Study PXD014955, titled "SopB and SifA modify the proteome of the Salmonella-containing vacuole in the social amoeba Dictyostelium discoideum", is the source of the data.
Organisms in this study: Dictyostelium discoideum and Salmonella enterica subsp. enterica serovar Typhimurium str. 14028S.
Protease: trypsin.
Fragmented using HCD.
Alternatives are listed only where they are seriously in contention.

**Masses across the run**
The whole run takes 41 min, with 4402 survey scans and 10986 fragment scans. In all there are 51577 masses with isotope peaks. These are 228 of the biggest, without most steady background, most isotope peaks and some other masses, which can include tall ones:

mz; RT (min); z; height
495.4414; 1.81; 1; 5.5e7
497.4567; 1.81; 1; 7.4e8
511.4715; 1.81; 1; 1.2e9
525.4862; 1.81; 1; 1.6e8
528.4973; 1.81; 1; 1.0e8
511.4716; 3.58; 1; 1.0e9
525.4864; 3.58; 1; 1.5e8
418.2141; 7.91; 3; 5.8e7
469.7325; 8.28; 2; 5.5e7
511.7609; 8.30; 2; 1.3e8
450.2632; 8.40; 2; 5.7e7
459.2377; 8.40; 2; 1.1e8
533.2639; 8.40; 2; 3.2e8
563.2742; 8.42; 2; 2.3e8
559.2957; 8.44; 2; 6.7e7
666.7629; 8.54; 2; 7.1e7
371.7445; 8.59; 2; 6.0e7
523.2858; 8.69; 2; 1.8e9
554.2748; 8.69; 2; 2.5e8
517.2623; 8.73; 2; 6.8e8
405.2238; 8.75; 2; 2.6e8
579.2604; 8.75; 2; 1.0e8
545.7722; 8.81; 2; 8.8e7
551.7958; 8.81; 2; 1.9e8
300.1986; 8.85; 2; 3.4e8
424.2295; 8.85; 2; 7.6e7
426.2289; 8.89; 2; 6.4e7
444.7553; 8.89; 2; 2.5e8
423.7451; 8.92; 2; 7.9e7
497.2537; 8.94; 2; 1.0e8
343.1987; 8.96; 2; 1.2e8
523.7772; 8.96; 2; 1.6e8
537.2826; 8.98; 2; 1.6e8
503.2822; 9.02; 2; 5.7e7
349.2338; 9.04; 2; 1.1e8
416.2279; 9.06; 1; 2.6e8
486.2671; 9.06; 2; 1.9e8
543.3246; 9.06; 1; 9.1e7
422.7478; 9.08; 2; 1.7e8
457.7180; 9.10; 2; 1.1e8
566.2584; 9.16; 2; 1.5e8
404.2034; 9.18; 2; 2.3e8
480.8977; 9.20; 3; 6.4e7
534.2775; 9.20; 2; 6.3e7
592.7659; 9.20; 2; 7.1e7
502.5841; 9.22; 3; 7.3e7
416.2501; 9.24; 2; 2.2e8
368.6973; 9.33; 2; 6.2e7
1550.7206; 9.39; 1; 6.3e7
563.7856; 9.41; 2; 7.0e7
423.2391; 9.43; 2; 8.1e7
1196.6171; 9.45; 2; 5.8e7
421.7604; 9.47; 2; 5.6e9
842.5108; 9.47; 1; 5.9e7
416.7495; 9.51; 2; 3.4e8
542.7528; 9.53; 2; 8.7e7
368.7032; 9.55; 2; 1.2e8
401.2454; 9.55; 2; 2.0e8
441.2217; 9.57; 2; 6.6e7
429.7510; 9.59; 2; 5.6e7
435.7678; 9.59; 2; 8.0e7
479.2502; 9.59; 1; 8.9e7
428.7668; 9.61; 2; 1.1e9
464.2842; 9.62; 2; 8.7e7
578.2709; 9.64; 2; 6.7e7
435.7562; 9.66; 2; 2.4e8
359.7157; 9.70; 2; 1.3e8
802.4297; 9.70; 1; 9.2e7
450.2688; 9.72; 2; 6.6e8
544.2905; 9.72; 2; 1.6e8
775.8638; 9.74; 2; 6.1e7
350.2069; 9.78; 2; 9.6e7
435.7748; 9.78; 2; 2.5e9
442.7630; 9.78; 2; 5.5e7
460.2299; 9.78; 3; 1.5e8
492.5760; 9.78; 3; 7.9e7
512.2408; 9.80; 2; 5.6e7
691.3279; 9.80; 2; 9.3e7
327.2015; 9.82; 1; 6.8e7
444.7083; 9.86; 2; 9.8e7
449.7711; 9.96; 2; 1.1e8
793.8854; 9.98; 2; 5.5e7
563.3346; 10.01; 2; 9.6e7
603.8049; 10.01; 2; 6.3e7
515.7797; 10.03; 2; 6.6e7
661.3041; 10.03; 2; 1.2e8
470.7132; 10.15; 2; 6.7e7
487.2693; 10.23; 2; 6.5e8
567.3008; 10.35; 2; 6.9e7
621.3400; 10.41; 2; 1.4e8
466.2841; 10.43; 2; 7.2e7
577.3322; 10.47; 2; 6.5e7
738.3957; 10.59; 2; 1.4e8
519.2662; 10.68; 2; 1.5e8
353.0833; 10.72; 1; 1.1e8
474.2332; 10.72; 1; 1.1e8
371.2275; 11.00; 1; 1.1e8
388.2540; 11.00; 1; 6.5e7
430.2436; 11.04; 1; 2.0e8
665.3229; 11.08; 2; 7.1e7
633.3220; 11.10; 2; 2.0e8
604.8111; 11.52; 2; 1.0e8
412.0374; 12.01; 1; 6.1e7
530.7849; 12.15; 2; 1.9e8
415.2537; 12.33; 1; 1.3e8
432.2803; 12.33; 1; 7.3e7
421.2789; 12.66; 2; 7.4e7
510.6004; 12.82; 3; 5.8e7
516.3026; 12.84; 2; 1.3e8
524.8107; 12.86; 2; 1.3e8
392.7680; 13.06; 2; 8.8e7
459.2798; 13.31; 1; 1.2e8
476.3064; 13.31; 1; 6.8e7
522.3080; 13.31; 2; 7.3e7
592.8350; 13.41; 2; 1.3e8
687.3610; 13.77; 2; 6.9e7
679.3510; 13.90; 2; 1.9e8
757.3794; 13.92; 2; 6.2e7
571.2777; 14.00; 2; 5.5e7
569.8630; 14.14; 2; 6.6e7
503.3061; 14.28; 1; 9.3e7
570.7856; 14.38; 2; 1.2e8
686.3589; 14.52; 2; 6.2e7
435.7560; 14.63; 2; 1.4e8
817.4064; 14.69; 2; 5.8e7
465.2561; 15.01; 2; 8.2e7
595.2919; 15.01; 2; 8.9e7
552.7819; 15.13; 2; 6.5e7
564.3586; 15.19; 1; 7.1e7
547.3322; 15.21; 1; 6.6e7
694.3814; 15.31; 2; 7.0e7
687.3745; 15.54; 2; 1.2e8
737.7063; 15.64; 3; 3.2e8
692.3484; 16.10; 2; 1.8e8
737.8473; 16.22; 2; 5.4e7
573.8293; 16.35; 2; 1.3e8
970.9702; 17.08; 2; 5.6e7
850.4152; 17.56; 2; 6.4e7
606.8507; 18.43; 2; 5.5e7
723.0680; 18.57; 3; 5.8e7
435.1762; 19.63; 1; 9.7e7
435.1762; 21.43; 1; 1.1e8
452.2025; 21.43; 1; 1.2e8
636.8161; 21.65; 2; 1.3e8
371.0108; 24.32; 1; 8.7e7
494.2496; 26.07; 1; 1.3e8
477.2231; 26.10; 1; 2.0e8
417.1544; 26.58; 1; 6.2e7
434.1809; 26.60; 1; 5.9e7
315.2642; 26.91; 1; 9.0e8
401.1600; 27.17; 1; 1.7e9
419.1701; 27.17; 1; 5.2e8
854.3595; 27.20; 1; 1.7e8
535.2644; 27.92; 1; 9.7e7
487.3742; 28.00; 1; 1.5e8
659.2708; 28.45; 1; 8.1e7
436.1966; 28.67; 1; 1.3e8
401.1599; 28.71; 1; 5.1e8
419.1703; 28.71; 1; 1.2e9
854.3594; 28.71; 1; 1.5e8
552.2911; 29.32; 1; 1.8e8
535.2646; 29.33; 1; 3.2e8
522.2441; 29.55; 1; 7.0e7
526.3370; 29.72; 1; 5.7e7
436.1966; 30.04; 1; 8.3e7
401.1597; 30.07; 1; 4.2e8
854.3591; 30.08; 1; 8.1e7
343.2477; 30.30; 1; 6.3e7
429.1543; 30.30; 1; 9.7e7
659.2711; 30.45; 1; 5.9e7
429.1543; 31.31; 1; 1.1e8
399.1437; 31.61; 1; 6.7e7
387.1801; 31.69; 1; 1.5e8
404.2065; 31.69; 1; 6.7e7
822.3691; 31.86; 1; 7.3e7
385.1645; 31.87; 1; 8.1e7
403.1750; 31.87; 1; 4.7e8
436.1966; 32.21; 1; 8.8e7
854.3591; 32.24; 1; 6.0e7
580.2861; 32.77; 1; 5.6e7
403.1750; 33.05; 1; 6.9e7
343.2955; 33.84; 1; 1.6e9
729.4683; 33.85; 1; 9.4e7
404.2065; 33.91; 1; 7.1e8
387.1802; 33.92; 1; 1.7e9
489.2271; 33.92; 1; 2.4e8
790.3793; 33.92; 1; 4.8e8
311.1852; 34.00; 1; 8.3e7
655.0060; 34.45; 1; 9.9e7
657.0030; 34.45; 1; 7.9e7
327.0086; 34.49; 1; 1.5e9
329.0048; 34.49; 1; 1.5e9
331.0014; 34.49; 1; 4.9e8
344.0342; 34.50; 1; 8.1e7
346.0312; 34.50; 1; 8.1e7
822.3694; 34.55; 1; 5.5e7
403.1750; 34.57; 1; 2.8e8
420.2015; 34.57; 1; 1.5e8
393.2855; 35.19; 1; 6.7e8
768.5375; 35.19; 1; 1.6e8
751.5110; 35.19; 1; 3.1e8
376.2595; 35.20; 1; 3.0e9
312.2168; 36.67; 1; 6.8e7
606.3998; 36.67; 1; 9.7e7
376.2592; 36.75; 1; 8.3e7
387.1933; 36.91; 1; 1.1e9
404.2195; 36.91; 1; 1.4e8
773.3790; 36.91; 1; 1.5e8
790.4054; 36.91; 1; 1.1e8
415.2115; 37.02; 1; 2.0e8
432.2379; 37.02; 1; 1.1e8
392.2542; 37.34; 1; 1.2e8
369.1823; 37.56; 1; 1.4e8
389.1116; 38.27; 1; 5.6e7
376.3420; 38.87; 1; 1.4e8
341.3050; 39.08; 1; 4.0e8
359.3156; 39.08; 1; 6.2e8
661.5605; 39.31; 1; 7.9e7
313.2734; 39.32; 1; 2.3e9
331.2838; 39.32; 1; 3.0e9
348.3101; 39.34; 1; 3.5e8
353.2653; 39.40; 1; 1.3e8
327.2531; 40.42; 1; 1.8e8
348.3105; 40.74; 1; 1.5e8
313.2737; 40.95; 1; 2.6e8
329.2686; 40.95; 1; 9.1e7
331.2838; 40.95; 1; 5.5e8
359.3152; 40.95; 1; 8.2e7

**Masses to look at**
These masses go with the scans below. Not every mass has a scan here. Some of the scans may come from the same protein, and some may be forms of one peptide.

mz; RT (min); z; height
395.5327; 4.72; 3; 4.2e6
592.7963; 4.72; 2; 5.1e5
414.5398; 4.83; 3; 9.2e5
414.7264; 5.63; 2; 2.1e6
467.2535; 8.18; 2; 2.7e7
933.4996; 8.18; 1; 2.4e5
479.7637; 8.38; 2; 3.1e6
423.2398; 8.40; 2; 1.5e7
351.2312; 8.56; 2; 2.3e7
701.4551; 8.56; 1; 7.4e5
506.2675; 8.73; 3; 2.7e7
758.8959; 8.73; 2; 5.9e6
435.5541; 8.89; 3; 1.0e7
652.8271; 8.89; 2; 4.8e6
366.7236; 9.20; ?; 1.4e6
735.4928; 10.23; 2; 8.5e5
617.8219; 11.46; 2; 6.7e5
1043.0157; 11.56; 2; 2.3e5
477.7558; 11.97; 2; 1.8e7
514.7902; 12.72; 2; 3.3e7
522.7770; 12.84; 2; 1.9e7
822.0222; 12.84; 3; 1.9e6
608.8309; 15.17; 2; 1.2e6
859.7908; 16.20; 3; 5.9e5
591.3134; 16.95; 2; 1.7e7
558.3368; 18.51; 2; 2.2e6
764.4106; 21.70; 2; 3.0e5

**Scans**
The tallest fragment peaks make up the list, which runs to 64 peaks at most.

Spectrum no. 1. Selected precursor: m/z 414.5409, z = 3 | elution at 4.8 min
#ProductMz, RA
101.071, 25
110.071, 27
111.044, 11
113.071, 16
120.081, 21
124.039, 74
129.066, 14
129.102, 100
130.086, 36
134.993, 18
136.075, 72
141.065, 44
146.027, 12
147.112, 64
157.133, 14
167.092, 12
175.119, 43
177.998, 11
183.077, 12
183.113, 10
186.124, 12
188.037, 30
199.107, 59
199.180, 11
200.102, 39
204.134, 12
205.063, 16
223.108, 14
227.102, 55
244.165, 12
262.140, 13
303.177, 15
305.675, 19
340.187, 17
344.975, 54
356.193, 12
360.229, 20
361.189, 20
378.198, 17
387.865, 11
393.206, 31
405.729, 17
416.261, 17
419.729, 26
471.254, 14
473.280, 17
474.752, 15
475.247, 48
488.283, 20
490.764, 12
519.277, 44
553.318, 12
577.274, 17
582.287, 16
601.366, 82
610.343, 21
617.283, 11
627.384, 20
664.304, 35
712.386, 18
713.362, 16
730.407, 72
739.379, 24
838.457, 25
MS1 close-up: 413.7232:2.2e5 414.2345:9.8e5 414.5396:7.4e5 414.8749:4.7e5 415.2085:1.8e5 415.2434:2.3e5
Top candidate: GM[Oxidation]AQVEH[Carbamidomethyl]LQR (70%); alternatively another sequence or form (30%)
What each peak is:
- 101.071: immonium Q
- 110.071: immonium H
- 141.065: b2-CH4SO
- 175.119: y1
- 205.063: b2
- 303.177: y2
- 305.675: y4²⁺
- 361.189: y5-H2O²⁺
- 393.206: precursor-CH4SO³⁺
- 416.261: y3
- 419.729: y6²⁺
- 474.752: y7-H2O²⁺
- 475.247: y7-NH3²⁺
- 519.277: y8²⁺
- 610.343: y4
- 739.379: y5
- 838.457: y6

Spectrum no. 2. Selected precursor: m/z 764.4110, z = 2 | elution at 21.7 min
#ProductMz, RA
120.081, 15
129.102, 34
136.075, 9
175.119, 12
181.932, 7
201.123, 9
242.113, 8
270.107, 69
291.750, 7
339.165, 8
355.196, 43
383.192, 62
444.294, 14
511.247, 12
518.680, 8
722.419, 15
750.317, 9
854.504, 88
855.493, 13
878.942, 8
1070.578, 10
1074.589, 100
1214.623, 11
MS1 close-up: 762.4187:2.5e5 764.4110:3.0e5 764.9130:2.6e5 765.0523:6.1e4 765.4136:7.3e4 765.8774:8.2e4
Top candidate: [Formyl]-SGPLAGYPVVDLGVR (90%)
What each peak is:
- 136.075: immonium Y
- 175.119: y1
- 242.113: a3
- 270.107: b3
- 355.196: a4
- 383.192: b4
- 444.294: y4
- 511.247: b6
- 854.504: y8
- 1074.589: y10

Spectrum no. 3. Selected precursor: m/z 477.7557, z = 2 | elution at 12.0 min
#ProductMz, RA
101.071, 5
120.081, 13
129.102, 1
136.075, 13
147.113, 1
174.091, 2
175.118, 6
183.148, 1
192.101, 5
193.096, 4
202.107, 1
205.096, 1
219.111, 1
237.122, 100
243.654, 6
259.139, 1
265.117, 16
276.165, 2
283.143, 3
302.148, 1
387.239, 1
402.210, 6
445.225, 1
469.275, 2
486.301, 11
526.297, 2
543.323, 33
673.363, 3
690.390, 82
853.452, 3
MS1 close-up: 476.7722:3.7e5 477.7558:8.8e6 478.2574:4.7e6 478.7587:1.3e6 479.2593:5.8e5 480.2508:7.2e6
Top candidate: TYFGPLTR (99%)
What each peak is:
- 120.081: immonium F
- 136.075: immonium Y
- 175.118: y1
- 205.096: FG internal
- 237.122: a2
- 243.654: y4²⁺
- 259.139: y2-NH3
- 265.117: b2
- 276.165: y2
- 302.148: FGP internal
- 469.275: y4-NH3
- 486.301: y4
- 526.297: y5-NH3
- 543.323: y5
- 673.363: y6-NH3
- 690.390: y6
- 853.452: y7

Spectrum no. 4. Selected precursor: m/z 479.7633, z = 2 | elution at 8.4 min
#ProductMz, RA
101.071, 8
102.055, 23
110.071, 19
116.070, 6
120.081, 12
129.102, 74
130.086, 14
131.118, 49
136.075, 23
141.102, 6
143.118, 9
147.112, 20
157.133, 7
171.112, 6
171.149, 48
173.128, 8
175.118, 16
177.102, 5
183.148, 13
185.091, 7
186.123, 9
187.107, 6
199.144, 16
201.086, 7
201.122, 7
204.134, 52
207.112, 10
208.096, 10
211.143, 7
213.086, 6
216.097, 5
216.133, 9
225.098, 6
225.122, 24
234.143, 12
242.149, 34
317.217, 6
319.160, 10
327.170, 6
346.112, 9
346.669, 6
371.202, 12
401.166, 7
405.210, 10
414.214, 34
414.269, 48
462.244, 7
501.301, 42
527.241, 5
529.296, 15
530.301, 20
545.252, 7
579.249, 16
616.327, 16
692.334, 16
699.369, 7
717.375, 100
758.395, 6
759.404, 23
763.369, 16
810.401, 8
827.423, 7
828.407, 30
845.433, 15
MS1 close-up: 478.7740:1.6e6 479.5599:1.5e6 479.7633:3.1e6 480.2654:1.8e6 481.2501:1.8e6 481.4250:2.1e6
Top candidate: IQTDSPIGK (99%)
What each peak is:
- 101.071: immonium Q
- 129.102: y1-H2O
- 130.086: y1-NH3
- 143.118: IG-CO internal
- 147.112: y1
- 171.112: IG internal
- 183.148: PI-CO internal
- 185.091: SP internal
- 186.123: y2-H2O
- 187.107: y2-NH3
- 204.134: y2
- 211.143: PI internal
- 225.122: b2-NH3
- 242.149: b2
- 317.217: y3
- 401.166: TDSP internal
- 414.214: y8-H2O²⁺
- 414.269: y4
- 501.301: y5
- 527.241: b5-H2O
- 545.252: b5
- 616.327: y6
- 699.369: y7-H2O
- 717.375: y7
- 827.423: y8-H2O
- 828.407: y8-NH3
- 845.433: y8

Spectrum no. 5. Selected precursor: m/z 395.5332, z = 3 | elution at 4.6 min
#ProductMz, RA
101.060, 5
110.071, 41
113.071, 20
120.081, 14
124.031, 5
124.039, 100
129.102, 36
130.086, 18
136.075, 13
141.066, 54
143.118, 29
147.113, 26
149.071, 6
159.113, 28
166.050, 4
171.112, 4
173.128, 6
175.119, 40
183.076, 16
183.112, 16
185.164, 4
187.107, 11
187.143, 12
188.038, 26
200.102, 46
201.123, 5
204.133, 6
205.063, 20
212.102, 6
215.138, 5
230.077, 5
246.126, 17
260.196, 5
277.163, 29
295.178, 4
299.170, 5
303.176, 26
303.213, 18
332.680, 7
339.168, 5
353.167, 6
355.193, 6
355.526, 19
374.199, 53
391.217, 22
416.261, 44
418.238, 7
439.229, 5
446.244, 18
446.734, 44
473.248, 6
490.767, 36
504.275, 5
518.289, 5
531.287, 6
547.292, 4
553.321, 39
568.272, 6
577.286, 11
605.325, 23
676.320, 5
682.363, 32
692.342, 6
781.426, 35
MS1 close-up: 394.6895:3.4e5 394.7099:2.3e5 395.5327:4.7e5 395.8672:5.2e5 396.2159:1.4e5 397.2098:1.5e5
Top candidate: GM[Oxidation]AQVEHLQR (99%)
What each peak is:
- 110.071: immonium H
- 141.066: b2-CH4SO
- 175.119: y1
- 205.063: b2
- 212.102: b3-CH4SO
- 277.163: y4²⁺
- 299.170: AQV internal
- 303.176: y2
- 332.680: y5-H2O²⁺
- 374.199: precursor-CH4SO³⁺
- 391.217: y6²⁺
- 416.261: y3
- 439.229: b5-CH4SO
- 446.244: y7-H2O²⁺
- 446.734: y7-NH3²⁺
- 490.767: y8²⁺
- 553.321: y4
- 568.272: b6-CH4SO
- 682.363: y5
- 781.426: y6

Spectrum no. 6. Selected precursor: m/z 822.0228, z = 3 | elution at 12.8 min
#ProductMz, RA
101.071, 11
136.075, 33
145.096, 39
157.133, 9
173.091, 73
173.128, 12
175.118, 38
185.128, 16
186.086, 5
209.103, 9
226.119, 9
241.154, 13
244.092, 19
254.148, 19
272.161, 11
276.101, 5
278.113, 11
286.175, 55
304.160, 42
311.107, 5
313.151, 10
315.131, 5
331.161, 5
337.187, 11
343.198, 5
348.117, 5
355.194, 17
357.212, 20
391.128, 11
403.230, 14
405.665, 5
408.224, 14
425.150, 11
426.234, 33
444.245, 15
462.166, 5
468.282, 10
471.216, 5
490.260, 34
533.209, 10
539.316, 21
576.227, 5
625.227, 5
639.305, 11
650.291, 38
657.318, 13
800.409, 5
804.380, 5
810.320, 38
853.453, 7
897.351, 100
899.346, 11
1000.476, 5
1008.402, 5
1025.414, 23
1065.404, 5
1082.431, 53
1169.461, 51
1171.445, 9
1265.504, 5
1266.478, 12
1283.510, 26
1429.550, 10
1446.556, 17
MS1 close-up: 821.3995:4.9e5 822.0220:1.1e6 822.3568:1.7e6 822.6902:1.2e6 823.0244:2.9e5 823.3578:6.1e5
Top candidate: TAIASIADGAM[Oxidation]YNSGQSC[Carbamidomethyl]C[Carbamidomethyl]SVER (99%)
What each peak is:
- 101.071: immonium Q
- 136.075: immonium Y
- 145.096: a2
- 157.133: AI-CO internal
- 173.091: b2
- 175.118: y1
- 185.128: AI internal
- 186.086: GQ internal
- 244.092: ADG internal
- 254.148: IAS-H2O internal
- 272.161: IAS internal
- 276.101: GAM[Oxidation] internal
- 278.113: YN internal
- 286.175: b3
- 304.160: y2
- 311.107: M[Oxidation]Y internal
- 315.131: ADGA internal
- 343.198: AIAS internal
- 357.212: b4
- 391.128: DGAM[Oxidation] internal
- 403.230: y3
- 405.665: y6²⁺
- 425.150: M[Oxidation]YN internal
- 426.234: b5-H2O
- 444.245: b5
- 490.260: y4
- 533.209: y9-NH3²⁺
- 539.316: b6-H2O
- 576.227: y10-H2O²⁺
- 650.291: y5
- 800.409: b9
- 810.320: y6
- 897.351: y7
- 1000.476: b11-H2O
- 1025.414: y8
- 1065.404: y9-NH3
- 1082.431: y9
- 1169.461: y10
- 1265.504: y11-H2O
- 1266.478: y11-NH3
- 1283.510: y11
- 1429.550: y12-NH3
- 1446.556: y12

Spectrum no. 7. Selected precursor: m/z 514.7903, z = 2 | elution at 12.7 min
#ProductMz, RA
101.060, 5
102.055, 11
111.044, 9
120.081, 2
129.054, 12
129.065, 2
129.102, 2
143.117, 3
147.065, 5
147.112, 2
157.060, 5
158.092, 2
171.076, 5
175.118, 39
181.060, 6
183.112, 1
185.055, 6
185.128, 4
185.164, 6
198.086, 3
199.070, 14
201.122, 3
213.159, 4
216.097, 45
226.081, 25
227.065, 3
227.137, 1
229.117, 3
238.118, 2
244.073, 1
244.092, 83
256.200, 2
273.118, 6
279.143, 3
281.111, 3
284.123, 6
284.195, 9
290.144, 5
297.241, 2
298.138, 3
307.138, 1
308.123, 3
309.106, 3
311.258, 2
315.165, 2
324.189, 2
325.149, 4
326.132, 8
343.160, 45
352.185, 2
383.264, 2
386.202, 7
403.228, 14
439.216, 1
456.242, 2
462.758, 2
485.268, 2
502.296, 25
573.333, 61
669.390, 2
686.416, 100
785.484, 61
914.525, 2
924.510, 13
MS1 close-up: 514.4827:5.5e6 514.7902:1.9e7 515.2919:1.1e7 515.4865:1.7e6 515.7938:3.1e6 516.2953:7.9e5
Top candidate: NEVLAVIDR (99%)
What each peak is:
- 102.055: immonium E
- 158.092: y1-NH3
- 175.118: y1
- 185.128: LA internal
- 185.164: VL-CO internal
- 201.122: EV-CO internal
- 213.159: VL internal
- 216.097: a2
- 226.081: b2-H2O
- 227.065: b2-NH3
- 229.117: EV internal
- 244.092: b2
- 273.118: y2-NH3
- 284.195: VLA internal
- 290.144: y2
- 315.165: a3
- 325.149: b3-H2O
- 326.132: b3-NH3
- 343.160: b3
- 383.264: VLAV internal
- 386.202: y3-NH3
- 403.228: y3
- 439.216: b4-NH3
- 456.242: b4
- 485.268: y4-NH3
- 502.296: y4
- 573.333: y5
- 669.390: y6-NH3
- 686.416: y6
- 785.484: y7
- 914.525: y8

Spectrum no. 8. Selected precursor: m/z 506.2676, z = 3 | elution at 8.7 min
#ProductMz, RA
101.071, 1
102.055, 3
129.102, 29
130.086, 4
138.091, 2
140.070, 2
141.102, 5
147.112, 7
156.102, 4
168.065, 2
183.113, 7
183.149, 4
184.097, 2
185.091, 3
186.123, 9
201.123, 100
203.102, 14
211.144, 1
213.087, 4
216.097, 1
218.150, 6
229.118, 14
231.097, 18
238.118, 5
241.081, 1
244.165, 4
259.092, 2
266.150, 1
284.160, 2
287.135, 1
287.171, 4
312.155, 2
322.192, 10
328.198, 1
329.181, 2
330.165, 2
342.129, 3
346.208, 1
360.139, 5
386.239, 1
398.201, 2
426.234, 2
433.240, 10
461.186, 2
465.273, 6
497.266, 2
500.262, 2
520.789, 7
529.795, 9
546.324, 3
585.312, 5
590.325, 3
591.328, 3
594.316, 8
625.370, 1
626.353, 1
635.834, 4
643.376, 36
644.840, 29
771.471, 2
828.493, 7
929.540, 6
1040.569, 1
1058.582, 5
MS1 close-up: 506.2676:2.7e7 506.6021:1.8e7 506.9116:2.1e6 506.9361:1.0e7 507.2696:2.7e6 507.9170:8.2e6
Top candidate: DLTEETGKPISQAK (99%)
What each peak is:
- 101.071: immonium Q
- 102.055: immonium E
- 129.102: y1-H2O
- 130.086: y1-NH3
- 147.112: y1
- 183.149: PI-CO internal
- 186.123: GK internal
- 201.123: a2
- 203.102: TE-CO internal
- 211.144: PI internal
- 213.087: TE-H2O internal
- 216.097: SQ internal
- 218.150: y2
- 229.118: b2
- 231.097: TE internal
- 241.081: EE-H2O internal
- 259.092: EE internal
- 287.135: SQA internal
- 287.171: TGK internal
- 312.155: b3-H2O
- 322.192: y6²⁺
- 328.198: y3-H2O
- 329.181: y3-NH3
- 330.165: b3
- 342.129: TEE-H2O internal
- 346.208: y3
- 360.139: TEE internal
- 386.239: y7²⁺
- 426.234: PISQ internal
- 433.240: y4
- 461.186: TEET internal
- 465.273: y9²⁺
- 500.262: precursor-H2O³⁺
- 520.789: y10-H2O²⁺
- 529.795: y10²⁺
- 546.324: y5
- 585.312: y11-H2O²⁺
- 594.316: y11²⁺
- 625.370: y6-H2O
- 626.353: y6-NH3
- 635.834: y12-H2O²⁺
- 643.376: y6
- 644.840: y12²⁺
- 771.471: y7
- 828.493: y8
- 929.540: y9
- 1040.569: y10-H2O
- 1058.582: y10

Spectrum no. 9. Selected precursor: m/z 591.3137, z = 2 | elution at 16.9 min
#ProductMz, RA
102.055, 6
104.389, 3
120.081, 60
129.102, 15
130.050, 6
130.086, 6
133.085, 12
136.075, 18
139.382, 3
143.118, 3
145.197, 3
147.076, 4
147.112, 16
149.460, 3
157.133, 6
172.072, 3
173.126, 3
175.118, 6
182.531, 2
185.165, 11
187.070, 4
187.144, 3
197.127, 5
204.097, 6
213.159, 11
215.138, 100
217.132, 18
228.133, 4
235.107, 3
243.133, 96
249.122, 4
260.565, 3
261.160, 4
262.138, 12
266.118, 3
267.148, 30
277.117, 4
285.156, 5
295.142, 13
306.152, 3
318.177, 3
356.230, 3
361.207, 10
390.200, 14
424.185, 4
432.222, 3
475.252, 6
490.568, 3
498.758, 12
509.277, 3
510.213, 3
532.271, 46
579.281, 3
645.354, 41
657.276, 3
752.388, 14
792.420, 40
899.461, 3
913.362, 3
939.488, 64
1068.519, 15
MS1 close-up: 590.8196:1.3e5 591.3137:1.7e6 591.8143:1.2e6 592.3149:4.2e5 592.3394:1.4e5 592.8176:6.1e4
Top candidate: IEFFLGNVDK (99%)
What each peak is:
- 102.055: immonium E
- 120.081: immonium F
- 129.102: y1-H2O
- 130.086: y1-NH3
- 147.112: y1
- 172.072: GN internal
- 215.138: a2
- 243.133: b2
- 249.122: EF-CO internal
- 261.160: FL internal
- 262.138: y2
- 267.148: FF-CO internal
- 277.117: EF internal
- 285.156: LGN internal
- 295.142: FF internal
- 361.207: y3
- 390.200: b3
- 424.185: EFF internal
- 432.222: FLGN internal
- 475.252: y4
- 532.271: y5
- 645.354: y6
- 792.420: y7
- 939.488: y8
- 1068.519: y9

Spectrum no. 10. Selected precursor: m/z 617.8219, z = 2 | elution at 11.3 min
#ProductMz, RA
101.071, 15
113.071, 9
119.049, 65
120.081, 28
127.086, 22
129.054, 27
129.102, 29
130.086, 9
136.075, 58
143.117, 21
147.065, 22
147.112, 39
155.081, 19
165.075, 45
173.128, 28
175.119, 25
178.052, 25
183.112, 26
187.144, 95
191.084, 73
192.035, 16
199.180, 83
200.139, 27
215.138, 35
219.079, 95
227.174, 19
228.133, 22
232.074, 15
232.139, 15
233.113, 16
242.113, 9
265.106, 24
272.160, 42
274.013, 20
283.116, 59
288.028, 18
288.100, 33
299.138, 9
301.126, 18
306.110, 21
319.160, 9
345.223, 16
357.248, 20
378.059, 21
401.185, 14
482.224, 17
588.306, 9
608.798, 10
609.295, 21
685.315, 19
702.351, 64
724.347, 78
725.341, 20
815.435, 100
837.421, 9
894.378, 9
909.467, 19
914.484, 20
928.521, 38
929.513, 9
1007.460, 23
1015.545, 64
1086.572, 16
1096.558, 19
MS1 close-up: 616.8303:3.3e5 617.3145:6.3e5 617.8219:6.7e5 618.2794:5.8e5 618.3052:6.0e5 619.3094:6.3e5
Top candidate: M[Oxidation]ASILNNELGR via the M+1 peak (90%)
What each peak is:
- 155.081: b2-CH4SO
- 175.119: y1
- 191.084: a2
- 219.079: b2
- 232.139: y2
- 242.113: b3-CH4SO
- 272.160: ASI internal
- 288.100: b3-H2O
- 306.110: b3
- 345.223: y3
- 401.185: b4-H2O
- 588.306: y5
- 608.798: precursor-NH3²⁺
- 609.295: precursor-NH3²⁺+i
- 685.315: y6-NH3
- 702.351: y6
- 815.435: y7
- 928.521: y8
- 1015.545: y9
- 1086.572: y10

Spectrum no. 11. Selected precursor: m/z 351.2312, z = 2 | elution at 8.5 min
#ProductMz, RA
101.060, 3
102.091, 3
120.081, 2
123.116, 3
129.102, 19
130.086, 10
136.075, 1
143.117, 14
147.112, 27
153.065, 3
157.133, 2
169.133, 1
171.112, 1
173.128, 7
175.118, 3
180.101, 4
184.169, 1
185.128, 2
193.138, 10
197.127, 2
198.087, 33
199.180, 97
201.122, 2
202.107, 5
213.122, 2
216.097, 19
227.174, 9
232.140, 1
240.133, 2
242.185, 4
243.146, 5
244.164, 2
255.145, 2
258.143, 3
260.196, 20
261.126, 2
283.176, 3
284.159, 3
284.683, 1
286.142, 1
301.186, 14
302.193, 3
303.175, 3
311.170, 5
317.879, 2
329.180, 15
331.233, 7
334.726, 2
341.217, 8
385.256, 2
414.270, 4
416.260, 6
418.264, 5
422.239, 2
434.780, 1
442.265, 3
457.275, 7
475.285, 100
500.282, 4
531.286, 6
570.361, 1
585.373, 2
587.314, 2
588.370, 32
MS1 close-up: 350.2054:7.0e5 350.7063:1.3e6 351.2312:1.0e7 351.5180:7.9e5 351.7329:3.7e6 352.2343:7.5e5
Top candidate: LIGSALK (99%)
What each peak is:
- 129.102: y1-H2O
- 130.086: y1-NH3
- 143.117: IG-CO internal
- 147.112: y1
- 157.133: AL-CO internal
- 171.112: IG internal
- 185.128: AL internal
- 198.087: GSA-H2O internal
- 199.180: a2
- 201.122: y4-NH3²⁺
- 216.097: GSA internal
- 227.174: b2
- 240.133: IGS-H2O internal
- 242.185: y2-H2O
- 258.143: IGS internal
- 260.196: y2
- 329.180: IGSA internal
- 331.233: y3
- 414.270: a5
- 418.264: y4
- 442.265: b5
- 457.275: y5-H2O
- 475.285: y5
- 570.361: y6-H2O
- 588.370: y6

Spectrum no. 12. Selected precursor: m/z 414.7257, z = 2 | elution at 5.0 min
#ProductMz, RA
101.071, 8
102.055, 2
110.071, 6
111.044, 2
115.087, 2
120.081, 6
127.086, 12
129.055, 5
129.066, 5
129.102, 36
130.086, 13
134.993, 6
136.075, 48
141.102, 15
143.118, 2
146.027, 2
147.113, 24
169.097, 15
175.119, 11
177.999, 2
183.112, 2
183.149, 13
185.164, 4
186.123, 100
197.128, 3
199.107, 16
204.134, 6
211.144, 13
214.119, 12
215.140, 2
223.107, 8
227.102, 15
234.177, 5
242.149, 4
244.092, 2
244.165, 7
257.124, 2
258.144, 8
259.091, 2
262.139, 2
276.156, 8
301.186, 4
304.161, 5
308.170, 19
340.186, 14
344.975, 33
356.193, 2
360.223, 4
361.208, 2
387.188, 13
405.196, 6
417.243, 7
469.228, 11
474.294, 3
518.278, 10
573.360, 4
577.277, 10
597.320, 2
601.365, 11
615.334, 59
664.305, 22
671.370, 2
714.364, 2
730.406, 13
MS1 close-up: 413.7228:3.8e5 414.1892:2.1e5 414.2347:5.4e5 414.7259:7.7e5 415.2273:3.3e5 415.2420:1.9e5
Top candidate: NVPLEEK (90%)
What each peak is:
- 102.055: immonium E
- 129.102: y1-H2O
- 130.086: y1-NH3
- 147.113: y1
- 186.123: a2
- 214.119: b2
- 258.144: y2-H2O
- 276.156: y2
- 308.170: y5²⁺
- 340.186: PLE internal
- 387.188: y3-H2O
- 405.196: y3
- 469.228: PLEE internal
- 518.278: y4
- 597.320: y5-H2O
- 615.334: y5

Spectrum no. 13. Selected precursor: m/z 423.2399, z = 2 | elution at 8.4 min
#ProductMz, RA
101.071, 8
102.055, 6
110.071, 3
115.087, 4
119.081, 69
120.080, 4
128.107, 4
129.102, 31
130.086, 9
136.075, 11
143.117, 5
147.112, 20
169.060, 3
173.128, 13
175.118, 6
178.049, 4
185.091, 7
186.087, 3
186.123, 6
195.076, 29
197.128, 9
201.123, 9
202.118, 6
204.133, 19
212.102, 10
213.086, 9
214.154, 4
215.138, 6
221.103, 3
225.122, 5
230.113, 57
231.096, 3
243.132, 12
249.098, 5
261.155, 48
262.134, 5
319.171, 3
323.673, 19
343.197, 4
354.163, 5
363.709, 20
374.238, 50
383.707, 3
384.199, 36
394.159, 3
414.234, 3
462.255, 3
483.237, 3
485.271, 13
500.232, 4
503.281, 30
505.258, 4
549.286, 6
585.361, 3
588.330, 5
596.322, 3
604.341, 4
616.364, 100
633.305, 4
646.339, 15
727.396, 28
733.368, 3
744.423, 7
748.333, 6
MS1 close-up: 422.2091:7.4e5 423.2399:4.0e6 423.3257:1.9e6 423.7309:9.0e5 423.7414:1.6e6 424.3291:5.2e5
Top candidate: TQLELGGK (99%)
What each peak is:
- 101.071: immonium Q
- 102.055: immonium E
- 129.102: y1-H2O
- 130.086: y1-NH3
- 147.112: y1
- 186.123: y2-H2O
- 202.118: a2
- 204.133: y2
- 212.102: b2-H2O
- 213.086: b2-NH3
- 215.138: LE-CO internal
- 225.122: LE-H2O internal
- 230.113: b2
- 243.132: LE internal
- 261.155: y3
- 343.197: b3
- 363.709: y7-H2O²⁺
- 374.238: y4
- 414.234: precursor-H2O²⁺
- 485.271: y5-H2O
- 503.281: y5
- 616.364: y6
- 727.396: y7-NH3
- 744.423: y7

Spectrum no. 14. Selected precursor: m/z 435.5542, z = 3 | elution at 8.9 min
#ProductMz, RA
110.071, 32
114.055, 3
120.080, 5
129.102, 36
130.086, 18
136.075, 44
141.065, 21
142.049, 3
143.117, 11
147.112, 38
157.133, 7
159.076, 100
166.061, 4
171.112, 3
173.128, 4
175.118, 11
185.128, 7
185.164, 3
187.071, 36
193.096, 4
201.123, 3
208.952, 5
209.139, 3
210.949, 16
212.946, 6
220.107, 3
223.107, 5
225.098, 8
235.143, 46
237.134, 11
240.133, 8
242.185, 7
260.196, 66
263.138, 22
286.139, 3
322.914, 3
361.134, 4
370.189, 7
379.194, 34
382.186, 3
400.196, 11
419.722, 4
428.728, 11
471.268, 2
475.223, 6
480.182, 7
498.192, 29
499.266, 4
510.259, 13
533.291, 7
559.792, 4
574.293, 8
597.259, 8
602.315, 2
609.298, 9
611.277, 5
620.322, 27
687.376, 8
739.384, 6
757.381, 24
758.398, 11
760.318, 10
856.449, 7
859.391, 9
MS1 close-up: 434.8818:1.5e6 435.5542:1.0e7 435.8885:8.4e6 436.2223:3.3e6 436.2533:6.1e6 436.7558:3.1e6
Top candidate: DAVYVHSSADLK (99%)
What each peak is:
- 110.071: immonium H
- 129.102: y1-H2O
- 130.086: y1-NH3
- 136.075: immonium Y
- 143.117: AV-CO internal
- 147.112: y1
- 159.076: a2
- 171.112: AV internal
- 187.071: b2
- 209.139: VH-CO internal
- 225.098: HS internal
- 235.143: VY-CO internal
- 237.134: VH internal
- 242.185: y2-H2O
- 260.196: y2
- 263.138: VY internal
- 286.139: b3
- 361.134: SSAD internal
- 370.189: y7-H2O²⁺
- 379.194: y7²⁺
- 400.196: YVH internal
- 419.722: y8-H2O²⁺
- 428.728: y8²⁺
- 499.266: VYVH internal
- 510.259: y9²⁺
- 533.291: y5
- 559.792: y10²⁺
- 602.315: y6-H2O
- 620.322: y6
- 757.381: y7
- 856.449: y8
- 859.391: b8

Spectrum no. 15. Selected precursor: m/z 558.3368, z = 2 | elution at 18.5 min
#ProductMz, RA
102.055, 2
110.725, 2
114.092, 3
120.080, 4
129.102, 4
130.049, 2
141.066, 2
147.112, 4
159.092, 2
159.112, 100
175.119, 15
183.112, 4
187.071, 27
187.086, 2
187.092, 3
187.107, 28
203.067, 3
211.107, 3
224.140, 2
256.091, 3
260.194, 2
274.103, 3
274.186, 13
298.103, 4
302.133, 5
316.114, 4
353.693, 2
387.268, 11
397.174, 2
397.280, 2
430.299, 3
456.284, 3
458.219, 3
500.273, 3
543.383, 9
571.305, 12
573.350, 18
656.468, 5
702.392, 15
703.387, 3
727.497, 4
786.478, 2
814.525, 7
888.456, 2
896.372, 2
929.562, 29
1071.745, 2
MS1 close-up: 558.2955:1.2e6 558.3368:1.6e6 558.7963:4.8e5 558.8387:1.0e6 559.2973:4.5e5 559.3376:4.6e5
Top candidate: SVDSAILAVLK (99%)
What each peak is:
- 129.102: y1-H2O
- 147.112: y1
- 159.112: a2
- 187.107: b2
- 203.067: DS internal
- 256.091: DSA-H2O internal
- 260.194: y2
- 274.103: DSA internal
- 302.133: b3
- 397.280: ILAV internal
- 430.299: y4
- 456.284: y9-H2O²⁺
- 543.383: y5
- 656.468: y6
- 727.497: y7
- 929.562: y9

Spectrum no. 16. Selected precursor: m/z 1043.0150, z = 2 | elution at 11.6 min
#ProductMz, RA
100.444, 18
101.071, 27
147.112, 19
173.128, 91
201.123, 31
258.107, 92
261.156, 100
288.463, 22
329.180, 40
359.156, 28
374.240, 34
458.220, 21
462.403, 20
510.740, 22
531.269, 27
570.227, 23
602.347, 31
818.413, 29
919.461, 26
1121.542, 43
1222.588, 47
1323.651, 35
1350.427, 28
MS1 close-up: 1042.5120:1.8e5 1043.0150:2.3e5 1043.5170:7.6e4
Top candidate: SIQETTTTTTTTTDDIINK via the M+1 peak (99%)
What each peak is:
- 101.071: immonium Q
- 147.112: y1
- 173.128: a2
- 201.123: b2
- 258.107: QE internal
- 261.156: y2
- 329.180: b3
- 359.156: QET internal
- 374.240: y3
- 458.220: b4
- 602.347: y5
- 818.413: y7
- 919.461: y8
- 1121.542: y10
- 1222.588: y11
- 1323.651: y12

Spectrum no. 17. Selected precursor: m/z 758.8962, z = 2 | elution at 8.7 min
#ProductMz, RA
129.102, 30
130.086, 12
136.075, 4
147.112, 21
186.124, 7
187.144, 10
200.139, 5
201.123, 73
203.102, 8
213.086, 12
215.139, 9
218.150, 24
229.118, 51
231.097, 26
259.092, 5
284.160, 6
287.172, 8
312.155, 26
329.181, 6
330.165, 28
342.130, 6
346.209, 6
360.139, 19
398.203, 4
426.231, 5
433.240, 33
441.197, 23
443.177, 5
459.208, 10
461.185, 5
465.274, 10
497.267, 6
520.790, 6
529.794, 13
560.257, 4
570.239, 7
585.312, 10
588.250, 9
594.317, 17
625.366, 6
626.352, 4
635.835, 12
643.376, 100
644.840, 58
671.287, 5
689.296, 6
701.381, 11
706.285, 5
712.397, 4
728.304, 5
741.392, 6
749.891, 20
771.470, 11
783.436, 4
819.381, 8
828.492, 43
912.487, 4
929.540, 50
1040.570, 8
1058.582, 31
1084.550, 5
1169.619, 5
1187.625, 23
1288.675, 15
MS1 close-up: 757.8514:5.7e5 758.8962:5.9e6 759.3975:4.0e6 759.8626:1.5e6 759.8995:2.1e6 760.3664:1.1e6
Same neutral mass as scan 8, in a different charge state and at about the same time. Recurring here: scan 8's y7, y8, y9, y9²⁺, y10, y10²⁺, y11²⁺ and y12²⁺.
Top candidate: DLTEETGKPISQAK (99%)
What each peak is:
- 129.102: y1-H2O
- 130.086: y1-NH3
- 147.112: y1
- 186.124: GK internal
- 187.144: LT-CO internal
- 200.139: y2-H2O
- 201.123: a2
- 203.102: TE-CO internal
- 213.086: TE-H2O internal
- 215.139: LT internal
- 218.150: y2
- 229.118: b2
- 231.097: TE internal
- 259.092: EE internal
- 287.172: TGK internal
- 312.155: b3-H2O
- 329.181: y3-NH3
- 330.165: b3
- 342.130: TEE-H2O internal
- 346.209: y3
- 360.139: TEE internal
- 426.231: PISQ internal
- 433.240: y4
- 441.197: b4-H2O
- 459.208: b4
- 461.185: TEET internal
- 465.274: y9²⁺
- 520.790: y10-H2O²⁺
- 529.794: y10²⁺
- 560.257: a5
- 570.239: b5-H2O
- 585.312: y11-H2O²⁺
- 588.250: b5
- 594.317: y11²⁺
- 625.366: y6-H2O
- 626.352: y6-NH3
- 635.835: y12-H2O²⁺
- 643.376: y6
- 644.840: y12²⁺
- 671.287: b6-H2O
- 689.296: b6
- 701.381: y13²⁺
- 728.304: b7-H2O
- 749.891: precursor-H2O²⁺
- 771.470: y7
- 828.492: y8
- 929.540: y9
- 1040.570: y10-H2O
- 1058.582: y10
- 1084.550: b10
- 1169.619: y11-H2O
- 1187.625: y11
- 1288.675: y12

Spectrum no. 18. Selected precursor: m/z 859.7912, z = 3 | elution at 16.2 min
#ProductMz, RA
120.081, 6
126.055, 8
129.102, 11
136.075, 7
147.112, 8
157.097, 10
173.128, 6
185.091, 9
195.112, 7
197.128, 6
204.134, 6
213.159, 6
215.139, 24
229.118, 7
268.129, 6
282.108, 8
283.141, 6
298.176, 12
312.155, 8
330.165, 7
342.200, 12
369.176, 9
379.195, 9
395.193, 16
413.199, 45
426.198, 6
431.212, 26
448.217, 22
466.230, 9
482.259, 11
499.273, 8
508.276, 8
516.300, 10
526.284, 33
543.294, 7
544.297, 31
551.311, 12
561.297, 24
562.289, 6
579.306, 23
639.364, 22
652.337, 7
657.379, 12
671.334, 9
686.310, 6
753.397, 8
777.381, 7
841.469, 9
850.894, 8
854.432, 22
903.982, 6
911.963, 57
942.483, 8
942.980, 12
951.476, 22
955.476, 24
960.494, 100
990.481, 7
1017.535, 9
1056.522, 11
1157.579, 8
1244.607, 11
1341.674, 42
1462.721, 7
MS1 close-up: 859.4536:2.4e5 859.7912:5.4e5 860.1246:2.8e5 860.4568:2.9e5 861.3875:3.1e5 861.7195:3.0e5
Top candidate: LDTTILPPPSSLPSTTTTTTTTTTK via the M+1 peak (99%)
What each peak is:
- 129.102: y1-H2O
- 147.112: y1
- 157.097: PS-CO internal
- 185.091: PS internal
- 195.112: PP internal
- 197.128: TI-H2O internal
- 215.139: TI internal
- 229.118: b2
- 298.176: SLP internal
- 312.155: b3-H2O
- 330.165: b3
- 369.176: PPSS internal
- 379.195: PPPS internal
- 413.199: b4-H2O
- 431.212: b4
- 466.230: PPPSS internal
- 482.259: PPSSL internal
- 516.300: a5
- 526.284: b5-H2O
- 544.297: b5
- 551.311: y5
- 579.306: y11²⁺
- 639.364: b6-H2O
- 657.379: b6
- 671.334: y13²⁺
- 753.397: y7
- 854.432: y8
- 911.963: y18²⁺
- 951.476: y19-H2O²⁺
- 955.476: y9
- 960.494: y19²⁺
- 1056.522: y10
- 1157.579: y11
- 1244.607: y12
- 1341.674: y13

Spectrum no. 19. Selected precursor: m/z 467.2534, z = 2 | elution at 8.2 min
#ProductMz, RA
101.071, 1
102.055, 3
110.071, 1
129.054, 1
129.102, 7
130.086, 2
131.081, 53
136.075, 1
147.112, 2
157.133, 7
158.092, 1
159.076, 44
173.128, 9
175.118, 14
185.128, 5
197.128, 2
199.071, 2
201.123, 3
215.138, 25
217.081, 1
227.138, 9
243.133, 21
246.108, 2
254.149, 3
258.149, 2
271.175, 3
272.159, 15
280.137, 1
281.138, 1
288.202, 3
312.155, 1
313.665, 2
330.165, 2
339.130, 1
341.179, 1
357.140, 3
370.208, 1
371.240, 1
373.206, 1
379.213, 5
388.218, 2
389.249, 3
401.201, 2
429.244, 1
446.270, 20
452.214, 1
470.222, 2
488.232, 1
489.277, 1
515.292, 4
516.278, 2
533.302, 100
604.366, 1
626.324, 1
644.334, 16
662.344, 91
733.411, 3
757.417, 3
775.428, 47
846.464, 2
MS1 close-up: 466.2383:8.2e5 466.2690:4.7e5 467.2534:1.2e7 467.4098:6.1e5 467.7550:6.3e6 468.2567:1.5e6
Top candidate: SALESGTIR (99%)
What each peak is:
- 102.055: immonium E
- 131.081: a2
- 157.133: AL-CO internal
- 158.092: y1-NH3
- 159.076: b2
- 175.118: y1
- 185.128: AL internal
- 197.128: TI-H2O internal
- 199.071: ES-H2O internal
- 215.138: TI internal
- 217.081: ES internal
- 243.133: LE internal
- 246.108: SGT internal
- 254.149: b3-H2O
- 258.149: y5-H2O²⁺
- 271.175: y2-NH3
- 272.159: b3
- 288.202: y2
- 312.155: LES-H2O internal
- 330.165: LES internal
- 371.240: y3-H2O
- 373.206: a4
- 379.213: y7-H2O²⁺
- 388.218: y7²⁺
- 389.249: y3
- 401.201: b4
- 429.244: y4-NH3
- 446.270: y4
- 470.222: b5-H2O
- 488.232: b5
- 515.292: y5-H2O
- 516.278: y5-NH3
- 533.302: y5
- 644.334: y6-H2O
- 662.344: y6
- 757.417: y7-H2O
- 775.428: y7
- 846.464: y8

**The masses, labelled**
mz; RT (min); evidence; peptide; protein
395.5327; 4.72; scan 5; GM[Oxidation]AQVEHLQR; Aldehyde dehydrogenase (Q551V0)
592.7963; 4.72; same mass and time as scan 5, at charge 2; GM[Oxidation]AQVEHLQR; Aldehyde dehydrogenase (Q551V0)
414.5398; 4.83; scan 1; GM[Oxidation]AQVEH[Carbamidomethyl]LQR (uncertain); Aldehyde dehydrogenase (Q551V0), if the peptide is right
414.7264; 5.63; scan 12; NVPLEEK; Aldehyde dehydrogenase (Q551V0)
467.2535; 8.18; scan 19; SALESGTIR; Aldehyde dehydrogenase (Q551V0)
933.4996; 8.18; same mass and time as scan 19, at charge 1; SALESGTIR; Aldehyde dehydrogenase (Q551V0)
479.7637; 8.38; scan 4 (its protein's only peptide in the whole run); IQTDSPIGK; Uncharacterized protein (Q54IN8) (rests on one peptide)
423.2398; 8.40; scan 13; TQLELGGK; Aldehyde dehydrogenase (Q551V0)
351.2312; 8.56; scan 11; LIGSALK; Aldehyde dehydrogenase (Q551V0)
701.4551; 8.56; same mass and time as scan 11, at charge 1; LIGSALK; Aldehyde dehydrogenase (Q551V0)
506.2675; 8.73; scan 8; DLTEETGKPISQAK; Aldehyde dehydrogenase (Q551V0)
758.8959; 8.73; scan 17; DLTEETGKPISQAK; Aldehyde dehydrogenase (Q551V0)
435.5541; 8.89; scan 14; DAVYVHSSADLK; Aldehyde dehydrogenase (Q551V0)
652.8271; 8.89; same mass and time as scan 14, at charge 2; DAVYVHSSADLK; Aldehyde dehydrogenase (Q551V0)
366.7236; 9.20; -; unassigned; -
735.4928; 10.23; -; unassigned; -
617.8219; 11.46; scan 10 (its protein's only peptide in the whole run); M[Oxidation]ASILNNELGR via the M+1 peak; sas10 (rests on one peptide)
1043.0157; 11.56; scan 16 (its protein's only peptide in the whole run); SIQETTTTTTTTTDDIINK via the M+1 peak; Uncharacterized protein (Q54IN8) (rests on one peptide)
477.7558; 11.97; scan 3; TYFGPLTR; Aldehyde dehydrogenase (Q551V0)
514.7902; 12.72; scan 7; NEVLAVIDR; Aldehyde dehydrogenase (Q551V0)
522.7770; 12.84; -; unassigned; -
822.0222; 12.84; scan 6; TAIASIADGAM[Oxidation]YNSGQSC[Carbamidomethyl]C[Carbamidomethyl]SVER; Aldehyde dehydrogenase (Q551V0)
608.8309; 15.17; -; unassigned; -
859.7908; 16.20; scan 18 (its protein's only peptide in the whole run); LDTTILPPPSSLPSTTTTTTTTTTK via the M+1 peak; Uncharacterized protein (Q54IN8) (rests on one peptide)
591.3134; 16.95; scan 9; IEFFLGNVDK; Aldehyde dehydrogenase (Q551V0)
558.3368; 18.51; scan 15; SVDSAILAVLK; rpl6
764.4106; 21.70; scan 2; [Formyl]-SGPLAGYPVVDLGVR; fusA

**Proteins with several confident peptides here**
- Scans 3, 5, 6, 7, 8, 9, 11, 12, 13, 14, 17 and 19: 11 peptides of Aldehyde dehydrogenase (DDB_G0276305, Q551V0). These scans cover residues 104-110, 131-163, 288-330, 363-387 and 600-608 of its 625 residues. Scan 1 may belong here too.
- Scans 4, 16 and 18: 3 peptides of Uncharacterized protein (DDB_G0288625, Q54IN8). These scans cover residues 152-160, 175-193 and 244-268 of its 771 residues.